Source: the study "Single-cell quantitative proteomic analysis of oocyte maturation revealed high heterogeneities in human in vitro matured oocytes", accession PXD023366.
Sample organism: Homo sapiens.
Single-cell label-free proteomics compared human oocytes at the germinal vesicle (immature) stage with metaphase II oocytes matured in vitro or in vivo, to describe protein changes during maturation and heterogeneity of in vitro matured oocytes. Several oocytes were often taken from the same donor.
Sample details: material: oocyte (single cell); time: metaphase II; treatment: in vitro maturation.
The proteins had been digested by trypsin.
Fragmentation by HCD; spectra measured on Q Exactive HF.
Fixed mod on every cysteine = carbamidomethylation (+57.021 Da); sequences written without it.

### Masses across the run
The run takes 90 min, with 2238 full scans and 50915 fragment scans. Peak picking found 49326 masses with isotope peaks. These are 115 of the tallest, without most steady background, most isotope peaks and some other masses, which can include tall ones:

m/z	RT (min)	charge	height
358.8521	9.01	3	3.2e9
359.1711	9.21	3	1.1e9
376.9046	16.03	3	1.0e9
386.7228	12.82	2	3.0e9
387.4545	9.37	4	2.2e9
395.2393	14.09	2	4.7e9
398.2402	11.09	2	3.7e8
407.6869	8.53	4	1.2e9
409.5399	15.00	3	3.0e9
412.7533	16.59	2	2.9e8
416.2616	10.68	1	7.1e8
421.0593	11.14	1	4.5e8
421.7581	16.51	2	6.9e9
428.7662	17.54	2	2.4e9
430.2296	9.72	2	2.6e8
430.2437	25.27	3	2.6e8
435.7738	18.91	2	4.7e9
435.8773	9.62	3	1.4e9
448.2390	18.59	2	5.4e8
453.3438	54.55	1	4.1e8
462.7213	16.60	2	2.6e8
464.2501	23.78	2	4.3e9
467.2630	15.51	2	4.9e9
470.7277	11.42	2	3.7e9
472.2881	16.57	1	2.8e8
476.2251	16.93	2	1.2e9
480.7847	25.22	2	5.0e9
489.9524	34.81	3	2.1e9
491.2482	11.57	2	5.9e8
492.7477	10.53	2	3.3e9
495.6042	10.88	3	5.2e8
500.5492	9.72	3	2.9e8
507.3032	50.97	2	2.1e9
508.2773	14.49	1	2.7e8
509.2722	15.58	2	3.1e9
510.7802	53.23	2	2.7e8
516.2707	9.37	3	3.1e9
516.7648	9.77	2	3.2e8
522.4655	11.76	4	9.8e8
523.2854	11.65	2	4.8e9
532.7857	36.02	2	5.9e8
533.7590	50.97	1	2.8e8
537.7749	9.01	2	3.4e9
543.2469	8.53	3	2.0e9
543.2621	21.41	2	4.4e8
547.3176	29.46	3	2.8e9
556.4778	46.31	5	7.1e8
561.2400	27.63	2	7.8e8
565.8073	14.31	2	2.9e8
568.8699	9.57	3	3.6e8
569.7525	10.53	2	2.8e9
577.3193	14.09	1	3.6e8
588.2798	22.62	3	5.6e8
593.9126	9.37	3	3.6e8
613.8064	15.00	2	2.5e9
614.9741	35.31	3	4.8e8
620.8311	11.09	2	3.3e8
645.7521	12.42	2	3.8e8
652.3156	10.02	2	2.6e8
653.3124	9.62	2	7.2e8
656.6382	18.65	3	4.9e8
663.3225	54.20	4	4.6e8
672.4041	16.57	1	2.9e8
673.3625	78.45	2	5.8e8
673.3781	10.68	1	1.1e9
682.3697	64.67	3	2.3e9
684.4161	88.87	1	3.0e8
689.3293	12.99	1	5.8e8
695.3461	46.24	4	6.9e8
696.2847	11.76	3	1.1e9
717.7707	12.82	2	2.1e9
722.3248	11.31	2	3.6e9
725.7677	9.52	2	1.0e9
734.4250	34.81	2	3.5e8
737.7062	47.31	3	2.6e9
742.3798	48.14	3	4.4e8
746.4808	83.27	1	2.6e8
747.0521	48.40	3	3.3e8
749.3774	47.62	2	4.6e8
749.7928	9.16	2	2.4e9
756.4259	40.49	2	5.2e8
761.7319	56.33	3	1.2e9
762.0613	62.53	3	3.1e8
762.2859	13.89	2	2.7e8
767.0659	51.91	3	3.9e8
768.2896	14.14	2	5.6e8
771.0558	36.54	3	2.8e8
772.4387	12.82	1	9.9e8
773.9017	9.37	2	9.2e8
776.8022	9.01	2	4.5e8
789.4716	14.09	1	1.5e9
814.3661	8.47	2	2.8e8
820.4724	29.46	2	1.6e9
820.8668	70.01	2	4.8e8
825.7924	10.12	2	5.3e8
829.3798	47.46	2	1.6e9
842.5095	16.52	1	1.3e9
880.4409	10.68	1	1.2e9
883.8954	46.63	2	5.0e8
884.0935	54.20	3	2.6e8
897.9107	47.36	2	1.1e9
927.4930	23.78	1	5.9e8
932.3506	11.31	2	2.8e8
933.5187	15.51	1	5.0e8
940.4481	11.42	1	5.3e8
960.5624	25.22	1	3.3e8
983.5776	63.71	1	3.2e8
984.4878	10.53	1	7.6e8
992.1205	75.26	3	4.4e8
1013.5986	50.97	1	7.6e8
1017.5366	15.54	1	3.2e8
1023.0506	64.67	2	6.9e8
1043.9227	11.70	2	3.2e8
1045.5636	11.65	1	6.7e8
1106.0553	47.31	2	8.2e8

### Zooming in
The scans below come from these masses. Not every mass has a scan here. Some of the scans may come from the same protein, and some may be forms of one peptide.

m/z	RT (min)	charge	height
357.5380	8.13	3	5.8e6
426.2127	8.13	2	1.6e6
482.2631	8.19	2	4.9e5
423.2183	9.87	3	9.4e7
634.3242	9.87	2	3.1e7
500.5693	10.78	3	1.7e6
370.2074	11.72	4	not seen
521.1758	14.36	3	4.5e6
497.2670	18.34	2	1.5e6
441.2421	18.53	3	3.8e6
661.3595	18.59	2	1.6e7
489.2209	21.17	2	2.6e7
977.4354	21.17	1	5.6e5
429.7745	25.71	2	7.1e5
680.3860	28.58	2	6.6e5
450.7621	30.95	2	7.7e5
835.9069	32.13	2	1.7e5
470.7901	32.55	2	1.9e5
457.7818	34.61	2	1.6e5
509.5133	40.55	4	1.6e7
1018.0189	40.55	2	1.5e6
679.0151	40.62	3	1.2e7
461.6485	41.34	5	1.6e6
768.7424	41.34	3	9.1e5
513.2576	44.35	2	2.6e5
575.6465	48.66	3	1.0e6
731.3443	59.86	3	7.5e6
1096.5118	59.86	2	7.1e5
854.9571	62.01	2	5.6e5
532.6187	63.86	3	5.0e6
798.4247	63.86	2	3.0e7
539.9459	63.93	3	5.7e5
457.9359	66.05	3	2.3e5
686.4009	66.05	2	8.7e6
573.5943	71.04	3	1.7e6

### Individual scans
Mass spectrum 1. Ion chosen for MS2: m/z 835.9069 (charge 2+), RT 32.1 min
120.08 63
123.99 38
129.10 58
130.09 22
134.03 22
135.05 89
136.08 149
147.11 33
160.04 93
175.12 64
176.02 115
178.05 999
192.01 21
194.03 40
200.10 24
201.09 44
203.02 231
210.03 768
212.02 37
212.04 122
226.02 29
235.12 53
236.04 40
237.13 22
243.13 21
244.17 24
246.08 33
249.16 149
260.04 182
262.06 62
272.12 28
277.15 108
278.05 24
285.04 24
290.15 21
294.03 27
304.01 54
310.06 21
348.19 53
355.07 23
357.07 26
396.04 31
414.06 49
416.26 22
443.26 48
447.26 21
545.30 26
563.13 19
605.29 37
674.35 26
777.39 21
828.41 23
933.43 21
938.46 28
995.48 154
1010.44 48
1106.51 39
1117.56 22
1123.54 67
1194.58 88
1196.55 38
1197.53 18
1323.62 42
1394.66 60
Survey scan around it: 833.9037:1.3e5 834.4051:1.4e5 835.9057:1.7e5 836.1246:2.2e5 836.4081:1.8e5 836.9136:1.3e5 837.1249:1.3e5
Proposed sequence: YLAEAQGTYEELQR - 99%
From: DNA polymerase subunit gamma-1 (POLG, P54098)
Fragment annotation:
* 995.48 = y8
* 249.16 = a2
* 136.08 = imm(Y)
* 277.15 = b2
* 1194.58 = y10
* 1123.54 = y9
* 175.12 = y1
* 1394.66 = y12
* 348.19 = b3
* 1323.62 = y11
* 1106.51 = y9-NH3
* 938.46 = y7
* 272.12 = int AEA
* 545.30 = y4
* 674.35 = y5
* 416.26 = y3

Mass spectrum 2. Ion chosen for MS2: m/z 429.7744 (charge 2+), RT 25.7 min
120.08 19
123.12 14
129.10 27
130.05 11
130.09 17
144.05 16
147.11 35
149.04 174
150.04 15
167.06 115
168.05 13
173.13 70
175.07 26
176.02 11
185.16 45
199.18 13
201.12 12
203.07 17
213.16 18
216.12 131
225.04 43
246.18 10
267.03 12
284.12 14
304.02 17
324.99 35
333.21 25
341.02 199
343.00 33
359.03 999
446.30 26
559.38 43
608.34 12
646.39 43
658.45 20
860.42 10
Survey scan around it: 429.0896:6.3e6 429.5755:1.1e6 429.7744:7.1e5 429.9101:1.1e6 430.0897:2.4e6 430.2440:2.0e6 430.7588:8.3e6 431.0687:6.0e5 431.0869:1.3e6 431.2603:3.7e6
Proposed sequence: LVALLSSR - 60%; something else - 40%
From: Bcl-2-like protein 10 (BCL2L10, Q9HD36), if the peptide is right
Fragment annotation:
* 185.16 = a2
* 646.39 = y6
* 213.16 = b2
Probably co-isolated: DSVILSVK, 2+, precursor 430.76. Ions: y1 147.11, b2 203.07, y2 246.18, y3 333.21, y4 446.30, y5 559.38, y6 658.45

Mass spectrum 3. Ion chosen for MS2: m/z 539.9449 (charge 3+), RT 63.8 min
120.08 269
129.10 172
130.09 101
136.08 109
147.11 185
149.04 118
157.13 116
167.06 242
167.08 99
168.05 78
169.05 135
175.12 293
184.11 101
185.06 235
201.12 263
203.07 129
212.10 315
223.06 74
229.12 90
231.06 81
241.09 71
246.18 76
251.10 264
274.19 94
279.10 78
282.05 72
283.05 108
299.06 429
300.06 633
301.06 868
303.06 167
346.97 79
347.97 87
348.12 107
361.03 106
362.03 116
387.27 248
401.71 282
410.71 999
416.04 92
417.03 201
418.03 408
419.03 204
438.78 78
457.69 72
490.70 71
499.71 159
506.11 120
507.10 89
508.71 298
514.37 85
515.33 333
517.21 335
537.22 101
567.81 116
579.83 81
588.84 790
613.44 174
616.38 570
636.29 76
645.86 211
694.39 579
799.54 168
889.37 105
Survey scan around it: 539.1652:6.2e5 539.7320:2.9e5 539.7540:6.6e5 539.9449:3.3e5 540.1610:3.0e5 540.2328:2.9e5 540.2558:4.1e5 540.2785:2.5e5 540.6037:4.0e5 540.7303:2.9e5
Proposed sequence: no peptide assigned

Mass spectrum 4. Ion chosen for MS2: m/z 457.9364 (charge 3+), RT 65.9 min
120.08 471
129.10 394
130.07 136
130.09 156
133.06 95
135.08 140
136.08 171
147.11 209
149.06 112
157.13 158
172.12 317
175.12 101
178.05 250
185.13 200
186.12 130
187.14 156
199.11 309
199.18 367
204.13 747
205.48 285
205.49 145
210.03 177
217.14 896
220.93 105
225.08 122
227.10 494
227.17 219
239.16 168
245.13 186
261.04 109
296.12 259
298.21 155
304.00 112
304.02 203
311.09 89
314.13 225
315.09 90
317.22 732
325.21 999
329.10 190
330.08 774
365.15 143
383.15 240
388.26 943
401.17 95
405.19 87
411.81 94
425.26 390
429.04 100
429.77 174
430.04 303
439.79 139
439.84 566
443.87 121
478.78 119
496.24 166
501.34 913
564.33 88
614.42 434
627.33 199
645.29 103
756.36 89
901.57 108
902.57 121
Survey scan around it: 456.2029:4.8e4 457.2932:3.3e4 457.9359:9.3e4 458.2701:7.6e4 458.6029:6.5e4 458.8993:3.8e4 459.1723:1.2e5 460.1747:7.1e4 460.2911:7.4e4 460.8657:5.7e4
Proposed sequence: MLPESSLLIALGK - 99%
From: NACHT, LRR and PYD domains-containing protein 9 (NLRP9, Q7RTR0)
Fragment annotation:
* 388.26 = y4
* 501.34 = y5
* 217.14 = a2
* 204.13 = y2
* 317.22 = y3
* 614.42 = y6
* 129.10 = y1-H2O
* 296.12 = int PES-H2O
* 314.13 = int PES
* 147.11 = y1
* 627.33 = int PESSLL
* 245.13 = b2
* 130.09 = y1-NH3
* 298.21 = int LIA
* 186.12 = y2-H2O
* 902.57 = y9 M+1
* 901.57 = y9
* 645.29 = b6
* 401.17 = int PESS
* 564.33 = y11(2+)

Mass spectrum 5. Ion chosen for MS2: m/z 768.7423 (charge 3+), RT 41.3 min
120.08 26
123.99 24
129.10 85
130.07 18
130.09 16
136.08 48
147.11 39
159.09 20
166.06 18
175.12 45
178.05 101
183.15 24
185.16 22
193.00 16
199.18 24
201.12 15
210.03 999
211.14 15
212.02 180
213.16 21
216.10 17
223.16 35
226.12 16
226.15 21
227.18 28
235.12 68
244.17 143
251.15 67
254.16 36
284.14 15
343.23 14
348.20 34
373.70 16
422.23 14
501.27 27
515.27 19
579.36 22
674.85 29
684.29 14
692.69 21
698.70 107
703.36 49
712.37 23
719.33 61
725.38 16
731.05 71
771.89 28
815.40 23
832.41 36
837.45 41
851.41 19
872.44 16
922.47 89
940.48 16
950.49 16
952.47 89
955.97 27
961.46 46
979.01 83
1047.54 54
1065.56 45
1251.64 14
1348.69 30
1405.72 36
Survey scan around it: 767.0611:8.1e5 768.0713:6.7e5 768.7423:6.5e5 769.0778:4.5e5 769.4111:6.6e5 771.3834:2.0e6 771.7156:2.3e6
Proposed sequence: IPHLTISHGPWIDEEYKIR - 99%
From: NACHT, LRR and PYD domains-containing protein 9 (NLRP9, Q7RTR0)
Fragment annotation:
* 698.70 = y17(3+)
* 952.47 = y7
* 922.47 = y15(2+)
* 979.01 = y16(2+)
* 731.05 = y18(3+)
* 1047.54 = y17(2+)
* 703.36 = y11(2+)
* 136.08 = imm(Y)
* 175.12 = y1
* 1065.56 = y8
* 837.45 = y6
* 1405.72 = y11
* 348.20 = b3
* 1348.69 = y10
* 674.85 = y10(2+)
* 771.89 = y12(2+)
* 183.15 = a2
* 815.40 = y13(2+)
* 579.36 = y4
* 159.09 = imm(W)
* 725.38 = b13-H2O(2+)
* 211.14 = b2
* 1251.64 = y9

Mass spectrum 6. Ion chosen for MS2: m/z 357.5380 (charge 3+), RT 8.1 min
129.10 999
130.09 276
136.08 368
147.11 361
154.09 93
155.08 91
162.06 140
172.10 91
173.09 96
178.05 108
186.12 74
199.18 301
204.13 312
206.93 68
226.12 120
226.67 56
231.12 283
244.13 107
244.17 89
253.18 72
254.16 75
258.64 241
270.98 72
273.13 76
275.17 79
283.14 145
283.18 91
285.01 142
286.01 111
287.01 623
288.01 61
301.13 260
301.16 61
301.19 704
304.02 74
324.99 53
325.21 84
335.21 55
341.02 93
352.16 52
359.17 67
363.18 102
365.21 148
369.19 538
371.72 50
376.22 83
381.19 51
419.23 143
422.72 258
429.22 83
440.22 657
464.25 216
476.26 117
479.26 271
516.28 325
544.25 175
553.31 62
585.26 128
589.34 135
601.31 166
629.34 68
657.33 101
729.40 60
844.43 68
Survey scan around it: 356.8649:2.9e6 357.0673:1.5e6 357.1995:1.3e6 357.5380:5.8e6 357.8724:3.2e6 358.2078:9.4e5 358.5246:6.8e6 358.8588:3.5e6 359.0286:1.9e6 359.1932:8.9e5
Proposed sequence: LLDKHYPGK - 99%
From: NACHT, LRR and PYD domains-containing protein 9 (NLRP9, Q7RTR0)
Fragment annotation:
* 129.10 = y1-H2O
* 301.19 = y3
* 136.08 = imm(Y)
* 147.11 = y1
* 204.13 = y2
* 199.18 = a2
* 130.09 = y1-NH3
* 479.26 = y8(2+)
* 422.72 = y7(2+)
* 464.25 = y4
* 544.25 = int DKHY
* 601.31 = y5
* 365.21 = y6(2+)
* 589.34 = b5-H2O
* 283.18 = y3-H2O
* 429.22 = int KHY
* 186.12 = y2-H2O
* 844.43 = y7
* 301.16 = y5(2+)
* 729.40 = y6
* 381.19 = int DKH

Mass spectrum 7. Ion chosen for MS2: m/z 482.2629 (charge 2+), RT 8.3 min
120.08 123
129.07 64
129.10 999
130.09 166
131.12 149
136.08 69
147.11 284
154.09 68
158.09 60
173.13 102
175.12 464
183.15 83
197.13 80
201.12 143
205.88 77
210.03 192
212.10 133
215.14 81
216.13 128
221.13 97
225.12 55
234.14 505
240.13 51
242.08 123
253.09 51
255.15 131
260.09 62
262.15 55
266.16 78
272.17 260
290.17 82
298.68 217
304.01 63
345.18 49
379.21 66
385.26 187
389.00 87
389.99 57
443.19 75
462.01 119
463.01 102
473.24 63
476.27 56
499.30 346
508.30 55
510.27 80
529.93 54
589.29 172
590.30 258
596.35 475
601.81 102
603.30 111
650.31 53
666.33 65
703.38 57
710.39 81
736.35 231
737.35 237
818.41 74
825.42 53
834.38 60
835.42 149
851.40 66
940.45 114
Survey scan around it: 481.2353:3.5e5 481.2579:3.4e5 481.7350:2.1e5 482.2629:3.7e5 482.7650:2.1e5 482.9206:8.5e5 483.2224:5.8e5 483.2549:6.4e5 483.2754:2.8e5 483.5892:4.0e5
Proposed sequence: KVMELESK - 99%
From: Platelet-activating factor acetylhydrolase IB subunit beta (PAFAH1B1, P43034)
Fragment annotation:
* 129.10 = y1-H2O
* 234.14 = y2
* 147.11 = y1
* 736.35 = y6
* 130.09 = y1-NH3
* 835.42 = y7
* 216.13 = y2-H2O
* 476.27 = y4
* 345.18 = y3-H2O

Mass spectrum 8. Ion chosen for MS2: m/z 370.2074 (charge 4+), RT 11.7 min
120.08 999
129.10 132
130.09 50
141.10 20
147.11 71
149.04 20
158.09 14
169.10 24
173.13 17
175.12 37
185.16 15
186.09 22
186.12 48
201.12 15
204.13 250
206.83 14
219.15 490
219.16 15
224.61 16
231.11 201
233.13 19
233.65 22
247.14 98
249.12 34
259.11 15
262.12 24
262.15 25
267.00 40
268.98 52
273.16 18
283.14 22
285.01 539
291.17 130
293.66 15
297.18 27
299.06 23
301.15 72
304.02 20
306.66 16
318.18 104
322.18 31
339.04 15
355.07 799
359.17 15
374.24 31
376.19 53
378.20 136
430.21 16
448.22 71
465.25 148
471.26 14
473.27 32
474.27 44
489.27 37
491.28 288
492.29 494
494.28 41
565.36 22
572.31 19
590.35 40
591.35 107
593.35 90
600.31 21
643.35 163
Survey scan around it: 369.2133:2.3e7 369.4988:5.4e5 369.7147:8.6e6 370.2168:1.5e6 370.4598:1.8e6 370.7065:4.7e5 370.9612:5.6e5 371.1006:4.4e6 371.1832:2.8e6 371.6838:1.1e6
Proposed sequence: RHTVVLEGPDGIGK - 90%
From: NACHT, LRR and PYD domains-containing protein 9 (NLRP9, Q7RTR0)
Fragment annotation:
* 204.13 = y2
* 129.10 = y1-H2O
* 593.35 = b5
* 147.11 = y1
* 130.09 = y1-NH3
* 186.12 = y2-H2O
* 494.28 = b4
* 489.27 = y5
* 374.24 = y4
* 297.18 = b5(2+)
* 565.36 = a5
* 293.66 = y6(2+)
* 471.26 = y5-H2O

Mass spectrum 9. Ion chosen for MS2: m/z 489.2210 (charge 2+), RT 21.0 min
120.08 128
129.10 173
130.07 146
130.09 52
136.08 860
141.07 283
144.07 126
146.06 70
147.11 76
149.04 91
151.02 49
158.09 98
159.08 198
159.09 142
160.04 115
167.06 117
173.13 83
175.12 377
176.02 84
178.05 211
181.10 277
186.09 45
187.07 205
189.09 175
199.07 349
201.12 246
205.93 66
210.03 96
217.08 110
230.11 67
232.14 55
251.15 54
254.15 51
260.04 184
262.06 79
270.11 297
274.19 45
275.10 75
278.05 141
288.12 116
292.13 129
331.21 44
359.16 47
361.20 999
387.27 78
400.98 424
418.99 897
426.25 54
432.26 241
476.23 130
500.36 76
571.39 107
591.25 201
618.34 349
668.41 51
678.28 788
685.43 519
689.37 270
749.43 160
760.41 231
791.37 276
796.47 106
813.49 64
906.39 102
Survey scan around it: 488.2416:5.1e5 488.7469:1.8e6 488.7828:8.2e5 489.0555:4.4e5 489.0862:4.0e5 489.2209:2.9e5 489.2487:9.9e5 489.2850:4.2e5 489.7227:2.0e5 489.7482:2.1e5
Proposed sequence: ADLSDDWR - 99%
From: NACHT, LRR and PYD domains-containing protein 9 (NLRP9, Q7RTR0)
Fragment annotation:
* 361.20 = y2
* 678.28 = y5
* 175.12 = y1
* 791.37 = y6
* 187.07 = b2
* 591.25 = y4
* 159.08 = a2
* 159.09 = imm(W)
* 476.23 = y3
* 906.39 = y7
* 158.09 = y1-NH3
Probably co-isolated: DTAAWTVGR, 2+, precursor 488.75. Ions: b2 217.08, y2 232.14, b3 288.12, y3 331.21, b4 359.16, y4 432.26, y5 618.34, y6 689.37, y7 760.41

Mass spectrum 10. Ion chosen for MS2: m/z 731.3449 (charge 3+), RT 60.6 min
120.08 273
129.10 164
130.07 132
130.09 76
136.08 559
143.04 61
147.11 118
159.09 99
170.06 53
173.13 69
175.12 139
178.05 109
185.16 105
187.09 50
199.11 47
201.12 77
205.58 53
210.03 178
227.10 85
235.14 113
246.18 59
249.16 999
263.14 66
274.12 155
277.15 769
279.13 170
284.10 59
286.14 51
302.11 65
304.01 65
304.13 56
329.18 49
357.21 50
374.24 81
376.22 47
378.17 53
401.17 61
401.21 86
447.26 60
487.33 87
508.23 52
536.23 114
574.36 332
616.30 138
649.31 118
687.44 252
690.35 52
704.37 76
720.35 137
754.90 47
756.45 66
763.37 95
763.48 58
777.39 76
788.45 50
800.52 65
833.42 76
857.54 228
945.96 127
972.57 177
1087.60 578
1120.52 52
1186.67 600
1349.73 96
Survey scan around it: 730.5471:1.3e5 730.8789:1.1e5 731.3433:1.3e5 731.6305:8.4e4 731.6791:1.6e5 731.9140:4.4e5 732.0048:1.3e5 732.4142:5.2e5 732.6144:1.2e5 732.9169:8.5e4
Proposed sequence: DWPESSEKIEDIFSQPER - 90%
From: NACHT, LRR and PYD domains-containing protein 9 (NLRP9, Q7RTR0)
Fragment annotation:
* 120.08 = imm(F)
* 274.12 = a2
* 175.12 = y1
* 616.30 = y5
* 945.96 = y16(2+)
* 159.09 = imm(W)
* 763.37 = y6
* 401.21 = y3
* 302.11 = b2
* 284.10 = b2-H2O
* 1120.52 = y9

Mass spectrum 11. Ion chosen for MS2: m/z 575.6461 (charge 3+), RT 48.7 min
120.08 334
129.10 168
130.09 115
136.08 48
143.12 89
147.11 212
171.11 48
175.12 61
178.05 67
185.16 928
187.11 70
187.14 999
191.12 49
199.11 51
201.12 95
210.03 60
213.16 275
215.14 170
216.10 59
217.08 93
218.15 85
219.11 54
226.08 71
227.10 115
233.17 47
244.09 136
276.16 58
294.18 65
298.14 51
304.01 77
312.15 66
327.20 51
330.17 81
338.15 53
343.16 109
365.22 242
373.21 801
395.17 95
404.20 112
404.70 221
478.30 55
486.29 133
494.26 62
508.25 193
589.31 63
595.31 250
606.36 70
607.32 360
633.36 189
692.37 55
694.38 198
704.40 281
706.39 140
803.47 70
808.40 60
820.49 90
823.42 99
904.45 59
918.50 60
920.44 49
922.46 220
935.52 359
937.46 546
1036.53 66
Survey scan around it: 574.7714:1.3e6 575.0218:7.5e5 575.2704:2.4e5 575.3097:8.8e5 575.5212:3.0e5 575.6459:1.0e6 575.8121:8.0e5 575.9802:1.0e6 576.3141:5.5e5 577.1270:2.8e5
Proposed sequence: EAHGIVVTDVAFLPEK - 99%
From: Guanine nucleotide-exchange factor SEC12 (PREB, Q9HCU5)
Fragment annotation:
* 373.21 = y3
* 607.32 = b6
* 120.08 = imm(F)
* 704.40 = y6
* 922.46 = b9
* 147.11 = y1
* 508.25 = b5
* 633.36 = y5
* 129.10 = y1-H2O
* 706.39 = b7
* 486.29 = y4
* 130.09 = y1-NH3
* 395.17 = b4
* 187.11 = y3(2+)
* 803.47 = y7
* 589.31 = b6-H2O
* 918.50 = y8
* 904.45 = b9-H2O
* 276.16 = y2
* 338.15 = b3
Probably co-isolated: TLDTIQLAFK, 2+, precursor 575.33. Ions: b2 215.14, y2 294.18, b3 330.17, y3 365.22, y4 478.30, y5 606.36, y7 820.49, y8 935.52

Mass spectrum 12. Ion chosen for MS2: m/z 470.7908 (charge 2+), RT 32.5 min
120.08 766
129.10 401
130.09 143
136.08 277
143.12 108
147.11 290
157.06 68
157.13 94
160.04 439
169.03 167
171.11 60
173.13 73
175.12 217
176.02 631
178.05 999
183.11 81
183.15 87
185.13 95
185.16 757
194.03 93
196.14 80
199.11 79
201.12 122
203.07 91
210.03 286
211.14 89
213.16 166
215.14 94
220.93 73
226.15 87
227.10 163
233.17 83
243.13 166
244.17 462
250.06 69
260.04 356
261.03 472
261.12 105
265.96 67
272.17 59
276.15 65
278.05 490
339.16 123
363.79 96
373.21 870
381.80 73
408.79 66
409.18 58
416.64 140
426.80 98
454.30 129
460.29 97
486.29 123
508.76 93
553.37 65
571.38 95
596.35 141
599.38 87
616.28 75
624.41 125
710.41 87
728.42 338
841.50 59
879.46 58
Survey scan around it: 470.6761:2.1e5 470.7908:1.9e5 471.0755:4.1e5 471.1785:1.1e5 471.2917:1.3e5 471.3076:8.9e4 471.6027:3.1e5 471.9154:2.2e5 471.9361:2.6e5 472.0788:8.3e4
Proposed sequence: VIELLPEK - 99%
From: Rab3 GTPase-activating protein non-catalytic subunit (RAB3GAP2, Q9H2M9)
Fragment annotation:
* 373.21 = y3
* 185.16 = a2
* 129.10 = y1-H2O
* 728.42 = y6
* 147.11 = y1
* 213.16 = b2
* 130.09 = y1-NH3
* 486.29 = y4
* 599.38 = y5
* 710.41 = y6-H2O
* 276.15 = y2
* 841.50 = y7

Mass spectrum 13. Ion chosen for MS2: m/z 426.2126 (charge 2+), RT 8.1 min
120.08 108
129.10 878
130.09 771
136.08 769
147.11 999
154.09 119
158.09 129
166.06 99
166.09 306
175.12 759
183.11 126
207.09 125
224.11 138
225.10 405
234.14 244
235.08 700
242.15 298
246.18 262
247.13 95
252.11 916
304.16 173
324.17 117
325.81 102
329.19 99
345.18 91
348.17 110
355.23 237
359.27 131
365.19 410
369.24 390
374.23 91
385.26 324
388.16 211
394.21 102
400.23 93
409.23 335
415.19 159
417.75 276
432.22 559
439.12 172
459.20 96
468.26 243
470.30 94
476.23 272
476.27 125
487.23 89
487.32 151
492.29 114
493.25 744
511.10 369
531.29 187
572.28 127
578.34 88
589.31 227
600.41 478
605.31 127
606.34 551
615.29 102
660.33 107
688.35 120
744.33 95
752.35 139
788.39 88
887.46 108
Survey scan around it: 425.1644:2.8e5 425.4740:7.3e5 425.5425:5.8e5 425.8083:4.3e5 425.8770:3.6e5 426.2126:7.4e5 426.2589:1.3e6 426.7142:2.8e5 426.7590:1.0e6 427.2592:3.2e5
Proposed sequence: VM[+15.9949]ELESK - 90%
From: Platelet-activating factor acetylhydrolase IB subunit beta (PAFAH1B1, P43034)
Fragment annotation:
* 147.11 = y1
* 129.10 = y1-H2O
* 130.09 = y1-NH3
* 234.14 = y2
* 752.35 = y6
* 605.31 = y5
* 183.11 = b2-CH4SO
* 688.35 = y6-CH4SO
* 394.21 = parent-CH4SO(2+)
* 345.18 = y3-H2O
Probably co-isolated: YSHVQEVQER, 3+, precursor 425.54. Ions: y1 175.12, y2 304.16, b3 388.16, y3 432.22, b4 487.23, y4 531.29, b5 615.29, y5 660.33, b6 744.33, y6 788.39, y7 887.46

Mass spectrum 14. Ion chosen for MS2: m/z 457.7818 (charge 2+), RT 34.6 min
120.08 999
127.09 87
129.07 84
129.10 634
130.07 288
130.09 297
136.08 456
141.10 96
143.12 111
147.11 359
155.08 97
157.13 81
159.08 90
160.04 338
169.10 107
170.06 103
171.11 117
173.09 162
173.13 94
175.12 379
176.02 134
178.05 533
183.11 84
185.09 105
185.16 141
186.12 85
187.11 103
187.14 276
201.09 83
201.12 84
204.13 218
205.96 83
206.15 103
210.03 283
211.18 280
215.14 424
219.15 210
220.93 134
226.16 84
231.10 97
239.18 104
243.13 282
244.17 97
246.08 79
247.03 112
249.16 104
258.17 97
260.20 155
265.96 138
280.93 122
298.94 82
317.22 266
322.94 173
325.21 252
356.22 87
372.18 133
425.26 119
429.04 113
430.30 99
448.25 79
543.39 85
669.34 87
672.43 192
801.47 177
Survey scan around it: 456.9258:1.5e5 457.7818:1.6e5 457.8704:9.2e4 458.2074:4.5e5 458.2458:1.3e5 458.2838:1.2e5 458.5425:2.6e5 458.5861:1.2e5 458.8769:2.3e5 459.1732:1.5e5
Proposed sequence: IEELILGK - 99%
From: NACHT, LRR and PYD domains-containing protein 9 (NLRP9, Q7RTR0)
Fragment annotation:
* 129.10 = y1-H2O
* 215.14 = a2
* 147.11 = y1
* 130.09 = y1-NH3
* 243.13 = b2
* 317.22 = y3
* 204.13 = y2
* 672.43 = y6
* 801.47 = y7
* 372.18 = b3
* 187.11 = y2-NH3
* 430.30 = y4
* 356.22 = int ELI
* 186.12 = y2-H2O
* 543.39 = y5

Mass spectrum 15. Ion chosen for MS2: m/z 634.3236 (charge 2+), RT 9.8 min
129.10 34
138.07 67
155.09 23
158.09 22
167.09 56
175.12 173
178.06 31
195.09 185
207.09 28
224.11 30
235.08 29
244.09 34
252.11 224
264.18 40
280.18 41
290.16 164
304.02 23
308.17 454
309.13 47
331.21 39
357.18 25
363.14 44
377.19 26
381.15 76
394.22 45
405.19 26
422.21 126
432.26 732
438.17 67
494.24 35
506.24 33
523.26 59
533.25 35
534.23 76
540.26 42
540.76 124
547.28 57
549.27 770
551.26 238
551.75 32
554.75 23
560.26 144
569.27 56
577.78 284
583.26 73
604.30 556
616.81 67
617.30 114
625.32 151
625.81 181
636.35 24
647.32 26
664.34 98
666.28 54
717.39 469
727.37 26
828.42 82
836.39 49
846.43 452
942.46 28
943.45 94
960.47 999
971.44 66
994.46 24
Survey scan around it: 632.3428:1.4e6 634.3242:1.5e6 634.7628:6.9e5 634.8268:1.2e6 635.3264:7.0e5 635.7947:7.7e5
Proposed sequence: LGHNEIGDTGVR - 99%
From: NACHT, LRR and PYD domains-containing protein 9 (NLRP9, Q7RTR0)
Fragment annotation:
* 960.47 = y9
* 549.27 = y10(2+)
* 432.26 = y4
* 604.30 = y6
* 717.39 = y7
* 308.17 = b3
* 846.43 = y8
* 577.78 = y11(2+)
* 551.26 = b5
* 252.11 = int HN
* 195.09 = int GH
* 625.81 = parent-NH3(2+)
* 175.12 = y1
* 290.16 = b3-H2O
* 625.32 = parent-H2O(2+)
* 422.21 = b4
* 540.76 = y10-NH3(2+)
* 664.34 = b6
* 943.45 = y9-NH3
* 828.42 = y8-H2O
* 534.23 = b5-NH3
* 381.15 = int HNE
* 438.17 = int GHNE
* 523.26 = a5
* 547.28 = y5
* 167.09 = int GH-CO
* 569.27 = y11-NH3(2+)
* 836.39 = b8
* 309.13 = int GHN
* 394.22 = a4
* 363.14 = int HNE-H2O
* 540.26 = y10-H2O(2+)
* 280.18 = a3
* 331.21 = y3
* 494.24 = int HNEI
* 533.25 = b5-H2O
* 244.09 = int NE
* 224.11 = int HN-CO
* 942.46 = y9-H2O
* 405.19 = b4-NH3
* 647.32 = b6-NH3
* 357.18 = int NEI
* 994.46 = b10
* 636.35 = a6
* 158.09 = y1-NH3

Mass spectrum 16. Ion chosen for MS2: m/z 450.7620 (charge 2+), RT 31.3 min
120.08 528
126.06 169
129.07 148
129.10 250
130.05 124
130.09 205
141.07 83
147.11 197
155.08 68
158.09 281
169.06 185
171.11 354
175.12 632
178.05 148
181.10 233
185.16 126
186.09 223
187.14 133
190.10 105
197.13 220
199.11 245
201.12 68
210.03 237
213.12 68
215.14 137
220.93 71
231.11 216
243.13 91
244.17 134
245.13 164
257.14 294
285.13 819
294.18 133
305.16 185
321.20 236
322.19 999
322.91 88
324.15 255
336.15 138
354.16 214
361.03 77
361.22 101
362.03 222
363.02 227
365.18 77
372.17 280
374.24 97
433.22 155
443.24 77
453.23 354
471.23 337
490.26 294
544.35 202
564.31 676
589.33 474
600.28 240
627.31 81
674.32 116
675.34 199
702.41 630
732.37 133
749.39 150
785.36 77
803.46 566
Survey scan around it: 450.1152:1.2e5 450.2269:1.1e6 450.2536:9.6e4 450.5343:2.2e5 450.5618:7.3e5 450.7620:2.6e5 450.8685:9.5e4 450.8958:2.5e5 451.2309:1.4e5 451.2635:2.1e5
Proposed sequence: EVQGLQVK - 90%
From: DNA endonuclease RBBP8 (RBBP8, Q99708)
Fragment annotation:
* 129.10 = y1-H2O
* 130.09 = y1-NH3
* 544.35 = y5
* 147.11 = y1
* 244.17 = y4(2+)
* 374.24 = y3
* 201.12 = a2
Probably co-isolated: HFSVEGQLEFR, 3+, precursor 450.23. Ions: y1 175.12, b2 285.13, y2 322.19, b3 372.17, b4 471.23, y4 564.31, b5 600.28, y6 749.39, b7 785.36

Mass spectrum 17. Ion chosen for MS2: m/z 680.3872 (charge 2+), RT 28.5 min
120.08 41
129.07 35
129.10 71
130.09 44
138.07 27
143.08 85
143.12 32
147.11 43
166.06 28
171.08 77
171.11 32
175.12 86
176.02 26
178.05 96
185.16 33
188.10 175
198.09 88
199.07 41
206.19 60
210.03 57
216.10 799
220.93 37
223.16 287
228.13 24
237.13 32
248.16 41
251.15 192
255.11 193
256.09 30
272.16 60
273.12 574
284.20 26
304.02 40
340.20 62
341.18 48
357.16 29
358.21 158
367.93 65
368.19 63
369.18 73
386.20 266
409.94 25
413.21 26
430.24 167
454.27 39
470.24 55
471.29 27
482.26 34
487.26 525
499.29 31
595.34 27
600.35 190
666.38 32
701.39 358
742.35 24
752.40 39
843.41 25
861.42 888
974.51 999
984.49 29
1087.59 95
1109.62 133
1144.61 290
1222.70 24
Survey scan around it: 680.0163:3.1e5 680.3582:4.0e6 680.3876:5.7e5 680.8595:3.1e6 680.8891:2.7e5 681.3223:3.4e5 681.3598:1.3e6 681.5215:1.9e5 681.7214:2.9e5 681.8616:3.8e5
Proposed sequence: HITTLQASFLTK - 90%
From: Ras-related protein Rab-21 (RAB21, Q9UL25)
Fragment annotation:
* 223.16 = a2
* 251.15 = b2
* 1109.62 = y10
* 129.10 = y1-H2O
* 130.09 = y1-NH3
* 147.11 = y1
* 248.16 = y2
* 120.08 = imm(F)
* 454.27 = y8(2+)
* 666.38 = y6
* 595.34 = y5
* 1222.70 = y11
Probably co-isolated: NTGIICTIGPASR, 2+, precursor 680.36. Ions: y1 175.12, b2 216.10, b3 273.12, b4 386.20, y4 430.24, y5 487.26, b5 499.29, y6 600.35, y7 701.39, y8 861.42, y9 974.51, y10 1087.59, y11 1144.61

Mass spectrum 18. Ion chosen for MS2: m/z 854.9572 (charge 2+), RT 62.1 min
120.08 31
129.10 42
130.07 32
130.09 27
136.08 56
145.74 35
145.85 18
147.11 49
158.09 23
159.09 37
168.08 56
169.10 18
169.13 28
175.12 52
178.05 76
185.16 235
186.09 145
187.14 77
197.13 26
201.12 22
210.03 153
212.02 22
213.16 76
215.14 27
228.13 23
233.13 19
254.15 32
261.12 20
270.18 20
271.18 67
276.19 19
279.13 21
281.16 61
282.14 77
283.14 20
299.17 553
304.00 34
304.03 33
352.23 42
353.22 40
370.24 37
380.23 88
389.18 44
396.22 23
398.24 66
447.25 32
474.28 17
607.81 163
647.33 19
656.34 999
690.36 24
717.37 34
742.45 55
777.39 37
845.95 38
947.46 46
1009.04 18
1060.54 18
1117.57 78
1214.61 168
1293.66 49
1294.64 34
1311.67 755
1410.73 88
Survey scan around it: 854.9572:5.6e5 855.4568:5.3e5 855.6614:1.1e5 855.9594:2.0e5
Proposed sequence: QGIVPPGLTENELWR - 99%
From: Sideroflexin-1 (SFXN1, Q9H9B4)
Fragment annotation:
* 656.34 = y11(2+)
* 1311.67 = y11
* 299.17 = b3
* 185.16 = int IV-CO
* 1214.61 = y10
* 607.81 = y10(2+)
* 186.09 = b2
* 380.23 = b4-H2O
* 1410.73 = y12
* 1117.57 = y9
* 187.14 = int LT-CO
* 282.14 = b3-NH3
* 213.16 = int IV
* 271.18 = a3
* 398.24 = b4
* 281.16 = b3-H2O
* 168.08 = b2-H2O
* 175.12 = y1
* 1293.66 = y11-H2O
* 947.46 = y7
* 845.95 = parent-H2O(2+)
* 159.09 = imm(W)
* 370.24 = a4
* 1294.64 = y11-NH3
* 717.37 = y5
* 169.13 = int VP-CO
* 215.14 = int LT
* 197.13 = int VP
* 158.09 = a2
* 270.18 = int GIV
* 647.33 = y11-H2O(2+)
* 1060.54 = y8
* 474.28 = y3

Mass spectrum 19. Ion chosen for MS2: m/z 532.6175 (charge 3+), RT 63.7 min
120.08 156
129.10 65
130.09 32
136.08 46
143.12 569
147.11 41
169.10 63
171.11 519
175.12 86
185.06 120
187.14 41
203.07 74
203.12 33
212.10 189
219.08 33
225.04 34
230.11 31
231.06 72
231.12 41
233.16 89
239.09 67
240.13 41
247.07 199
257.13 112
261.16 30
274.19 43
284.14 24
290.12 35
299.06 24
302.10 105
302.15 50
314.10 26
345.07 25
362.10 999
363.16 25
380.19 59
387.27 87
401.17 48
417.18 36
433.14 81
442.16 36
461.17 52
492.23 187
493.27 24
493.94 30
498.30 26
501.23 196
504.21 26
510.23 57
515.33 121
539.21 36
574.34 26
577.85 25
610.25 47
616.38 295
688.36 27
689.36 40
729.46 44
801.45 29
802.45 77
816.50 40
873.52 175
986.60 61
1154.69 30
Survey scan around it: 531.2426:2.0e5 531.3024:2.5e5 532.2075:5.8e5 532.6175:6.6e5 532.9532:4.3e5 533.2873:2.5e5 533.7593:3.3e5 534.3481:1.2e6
Proposed sequence: DDPNPAIGSITQLVR - 99%
From: NACHT, LRR and PYD domains-containing protein 9 (NLRP9, Q7RTR0)
Fragment annotation:
* 616.38 = y5
* 873.52 = y8
* 515.33 = y4
* 387.27 = y3
* 175.12 = y1
* 203.07 = a2
* 231.06 = b2
* 986.60 = y9
* 380.19 = int PNPA
* 610.25 = b6
* 729.46 = y6
* 274.19 = y2
* 816.50 = y7
* 539.21 = b5
* 442.16 = b4
* 1154.69 = y11
* 498.30 = y4-NH3
* 577.85 = y11(2+)
* 493.27 = int PNPAI

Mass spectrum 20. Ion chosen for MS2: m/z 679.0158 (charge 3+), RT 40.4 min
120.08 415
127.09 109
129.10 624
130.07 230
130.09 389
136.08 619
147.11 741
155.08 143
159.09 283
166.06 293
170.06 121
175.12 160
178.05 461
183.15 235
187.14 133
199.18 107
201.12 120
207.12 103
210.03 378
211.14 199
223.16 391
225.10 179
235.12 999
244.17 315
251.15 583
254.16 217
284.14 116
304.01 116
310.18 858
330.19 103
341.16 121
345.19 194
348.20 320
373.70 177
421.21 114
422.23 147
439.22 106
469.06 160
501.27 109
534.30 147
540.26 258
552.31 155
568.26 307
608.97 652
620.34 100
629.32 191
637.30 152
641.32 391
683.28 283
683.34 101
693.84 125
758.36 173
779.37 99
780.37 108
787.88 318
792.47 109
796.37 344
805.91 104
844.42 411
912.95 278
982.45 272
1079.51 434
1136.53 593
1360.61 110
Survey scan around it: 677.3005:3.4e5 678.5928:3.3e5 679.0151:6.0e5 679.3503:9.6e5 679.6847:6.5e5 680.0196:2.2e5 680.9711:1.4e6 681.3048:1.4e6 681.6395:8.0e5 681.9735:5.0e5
Relative to scan 5, this peptide measures about 269.18 Da lighter. Shared peaks include scan 5's b2 and b3. Shifted by that mass: that scan's y4 to 310.18 (y2 here), y6 to 568.26 (y4 here), y8 to 796.37 (y6 here), y9 to 982.45 (y7 here), y10 to 1079.51 (y8 here).
Proposed sequence: IPHLTISHGPWIDEEYK - 99%
From: NACHT, LRR and PYD domains-containing protein 9 (NLRP9, Q7RTR0)
Fragment annotation:
* 235.12 = int PH
* 310.18 = y2
* 147.11 = y1
* 608.97 = y15(3+)
* 129.10 = y1-H2O
* 136.08 = imm(Y)
* 1136.53 = y9
* 251.15 = int HL
* 1079.51 = y8
* 844.42 = y14(2+)
* 223.16 = int HL-CO
* 641.32 = y16(3+)
* 130.09 = y1-NH3
* 796.37 = y6
* 348.20 = b3
* 787.88 = y13(2+)
* 568.26 = y4
* 159.09 = imm(W)
* 912.95 = y15(2+)
* 982.45 = y7
* 540.26 = y8(2+)
* 183.15 = a2
* 211.14 = b2
* 225.10 = int SH
* 637.30 = y10(2+)
* 155.08 = int GP
* 341.16 = int GPW
* 201.12 = int IS
* 284.14 = int PW
* 421.21 = y3-H2O
* 1360.61 = y11
* 127.09 = int GP-CO
* 439.22 = y3
* 207.12 = int PH-CO
* 330.19 = b3-H2O
* 620.34 = b11(2+)

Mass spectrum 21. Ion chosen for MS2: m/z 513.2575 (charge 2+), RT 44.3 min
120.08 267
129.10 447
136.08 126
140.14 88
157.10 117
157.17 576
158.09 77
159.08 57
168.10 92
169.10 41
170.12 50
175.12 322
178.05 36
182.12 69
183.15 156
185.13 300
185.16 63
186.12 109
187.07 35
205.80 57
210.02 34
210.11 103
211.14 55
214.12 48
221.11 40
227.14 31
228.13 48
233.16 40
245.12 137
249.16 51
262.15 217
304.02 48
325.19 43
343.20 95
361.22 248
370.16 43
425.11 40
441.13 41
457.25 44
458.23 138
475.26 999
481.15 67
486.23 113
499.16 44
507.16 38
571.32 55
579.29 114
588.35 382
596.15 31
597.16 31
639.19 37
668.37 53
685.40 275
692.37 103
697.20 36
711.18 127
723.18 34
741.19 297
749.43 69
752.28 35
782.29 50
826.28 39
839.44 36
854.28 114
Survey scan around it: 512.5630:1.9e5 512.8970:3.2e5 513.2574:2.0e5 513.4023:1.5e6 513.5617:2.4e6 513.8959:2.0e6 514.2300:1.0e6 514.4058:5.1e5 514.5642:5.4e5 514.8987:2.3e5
Proposed sequence: DAFLEQFR - 90%
From: Tubulin gamma-2 chain (TUBG2, Q9NRH3)
Fragment annotation:
* 175.12 = y1
* 120.08 = imm(F)
* 579.29 = y4
* 692.37 = y5
* 158.09 = y1-NH3
* 159.08 = a2
* 839.44 = y6
* 187.07 = b2

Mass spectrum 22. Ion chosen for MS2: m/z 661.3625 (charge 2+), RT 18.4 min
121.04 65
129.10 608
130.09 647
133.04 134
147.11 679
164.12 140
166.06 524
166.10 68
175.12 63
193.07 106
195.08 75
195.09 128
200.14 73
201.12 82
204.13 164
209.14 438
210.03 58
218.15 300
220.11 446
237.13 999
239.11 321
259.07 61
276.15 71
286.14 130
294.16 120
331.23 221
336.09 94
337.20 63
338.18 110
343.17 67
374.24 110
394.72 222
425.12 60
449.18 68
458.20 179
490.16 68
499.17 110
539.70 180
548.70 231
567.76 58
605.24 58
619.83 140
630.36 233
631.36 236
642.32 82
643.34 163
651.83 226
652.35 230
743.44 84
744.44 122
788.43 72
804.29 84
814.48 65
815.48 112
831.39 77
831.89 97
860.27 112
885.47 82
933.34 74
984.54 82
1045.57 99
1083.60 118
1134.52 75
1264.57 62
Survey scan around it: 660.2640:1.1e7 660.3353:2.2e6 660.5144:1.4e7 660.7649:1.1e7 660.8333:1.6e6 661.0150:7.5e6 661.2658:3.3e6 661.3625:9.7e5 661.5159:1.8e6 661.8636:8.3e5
Compared with scan 8, the neutral mass is about 156.09 Da lighter. Recurring here: that scan's y1, y2 and y4.
Proposed sequence: HTVVLEGPDGIGK - 99%
From: NACHT, LRR and PYD domains-containing protein 9 (NLRP9, Q7RTR0)
Fragment annotation:
* 147.11 = y1
* 130.09 = y1-NH3
* 129.10 = y1-H2O
* 239.11 = b2
* 652.35 = parent-H2O(2+)
* 204.13 = y2
* 643.34 = y7
* 286.14 = int DGI
* 1083.60 = y11
* 374.24 = y4
* 338.18 = b3
* 984.54 = y10
* 885.47 = y9

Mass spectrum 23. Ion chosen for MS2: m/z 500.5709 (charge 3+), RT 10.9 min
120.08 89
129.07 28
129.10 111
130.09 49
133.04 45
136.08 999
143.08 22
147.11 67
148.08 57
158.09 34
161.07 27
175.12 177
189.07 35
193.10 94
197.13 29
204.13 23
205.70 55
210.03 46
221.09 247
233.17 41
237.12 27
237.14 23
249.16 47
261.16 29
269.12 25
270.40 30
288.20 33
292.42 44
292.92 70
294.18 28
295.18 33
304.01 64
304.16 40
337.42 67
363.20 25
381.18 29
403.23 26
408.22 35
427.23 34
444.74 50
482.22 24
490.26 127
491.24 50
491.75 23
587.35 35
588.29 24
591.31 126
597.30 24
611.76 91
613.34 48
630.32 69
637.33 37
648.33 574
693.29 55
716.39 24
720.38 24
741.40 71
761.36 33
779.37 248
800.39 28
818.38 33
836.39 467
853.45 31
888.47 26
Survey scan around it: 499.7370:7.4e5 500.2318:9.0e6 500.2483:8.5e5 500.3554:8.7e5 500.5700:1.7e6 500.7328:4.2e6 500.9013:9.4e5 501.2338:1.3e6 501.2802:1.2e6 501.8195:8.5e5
Proposed sequence: CGAETQHEGLELR - 55%; something else - 45%
From: Guanine nucleotide-exchange factor SEC12 (PREB, Q9HCU5), if the peptide is right
Fragment annotation:
* 175.12 = y1
* 133.04 = a1
* 587.35 = y5
* 427.23 = y7(2+)
* 158.09 = y1-NH3
* 288.20 = y2
* 853.45 = y7
* 294.18 = y5(2+)
* 716.39 = y6
* 597.30 = y10-H2O(2+)

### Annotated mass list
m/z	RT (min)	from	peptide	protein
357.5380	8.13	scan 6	LLDKHYPGK	NLRP9
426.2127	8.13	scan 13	VM[+15.9949]ELESK	PAFAH1B1
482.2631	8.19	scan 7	KVMELESK	PAFAH1B1
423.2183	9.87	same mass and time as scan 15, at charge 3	LGHNEIGDTGVR	NLRP9
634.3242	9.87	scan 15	LGHNEIGDTGVR	NLRP9
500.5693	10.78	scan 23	CGAETQHEGLELR (uncertain)	PREB, if the peptide is right
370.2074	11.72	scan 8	RHTVVLEGPDGIGK	NLRP9
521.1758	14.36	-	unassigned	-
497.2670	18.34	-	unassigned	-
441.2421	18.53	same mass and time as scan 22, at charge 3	HTVVLEGPDGIGK	NLRP9
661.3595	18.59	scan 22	HTVVLEGPDGIGK	NLRP9
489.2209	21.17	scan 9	ADLSDDWR	NLRP9
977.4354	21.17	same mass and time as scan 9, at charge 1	ADLSDDWR	NLRP9
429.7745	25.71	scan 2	LVALLSSR (uncertain)	BCL2L10, if the peptide is right
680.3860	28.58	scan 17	HITTLQASFLTK	RAB21
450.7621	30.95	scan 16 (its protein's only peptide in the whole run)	EVQGLQVK	RBBP8 (rests on one peptide)
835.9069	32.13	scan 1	YLAEAQGTYEELQR	POLG
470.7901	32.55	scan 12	VIELLPEK	RAB3GAP2
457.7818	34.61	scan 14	IEELILGK	NLRP9
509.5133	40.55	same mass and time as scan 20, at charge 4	IPHLTISHGPWIDEEYK	NLRP9
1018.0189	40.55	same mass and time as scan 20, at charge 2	IPHLTISHGPWIDEEYK	NLRP9
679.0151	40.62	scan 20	IPHLTISHGPWIDEEYK	NLRP9
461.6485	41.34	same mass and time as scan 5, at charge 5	IPHLTISHGPWIDEEYKIR	NLRP9
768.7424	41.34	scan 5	IPHLTISHGPWIDEEYKIR	NLRP9
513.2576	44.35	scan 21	DAFLEQFR	TUBG2
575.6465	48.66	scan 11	EAHGIVVTDVAFLPEK	PREB
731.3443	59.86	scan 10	DWPESSEKIEDIFSQPER	NLRP9
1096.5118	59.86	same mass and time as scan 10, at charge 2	DWPESSEKIEDIFSQPER	NLRP9
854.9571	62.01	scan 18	QGIVPPGLTENELWR	SFXN1
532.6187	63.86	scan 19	DDPNPAIGSITQLVR	NLRP9
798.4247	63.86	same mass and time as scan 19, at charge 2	DDPNPAIGSITQLVR	NLRP9
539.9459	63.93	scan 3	unassigned	-
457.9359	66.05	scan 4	MLPESSLLIALGK	NLRP9
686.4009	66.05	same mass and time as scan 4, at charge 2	MLPESSLLIALGK	NLRP9
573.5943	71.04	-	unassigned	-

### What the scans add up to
- Scans 4, 5, 6, 8, 9, 10, 14, 15, 19, 20 and 22: 11 peptides of NACHT, LRR and PYD domains-containing protein 9 (NLRP9, Q7RTR0). These scans cover residues 58-66, 145-158, 205-222, 241-248, 265-277, 464-478, 716-723, 863-874 and 969-987 of its 991 residues.
- Scans 7 and 13: 2 peptides of Platelet-activating factor acetylhydrolase IB subunit beta (PAFAH1B1, P43034). These scans cover residues 64-71 of its 410 residues.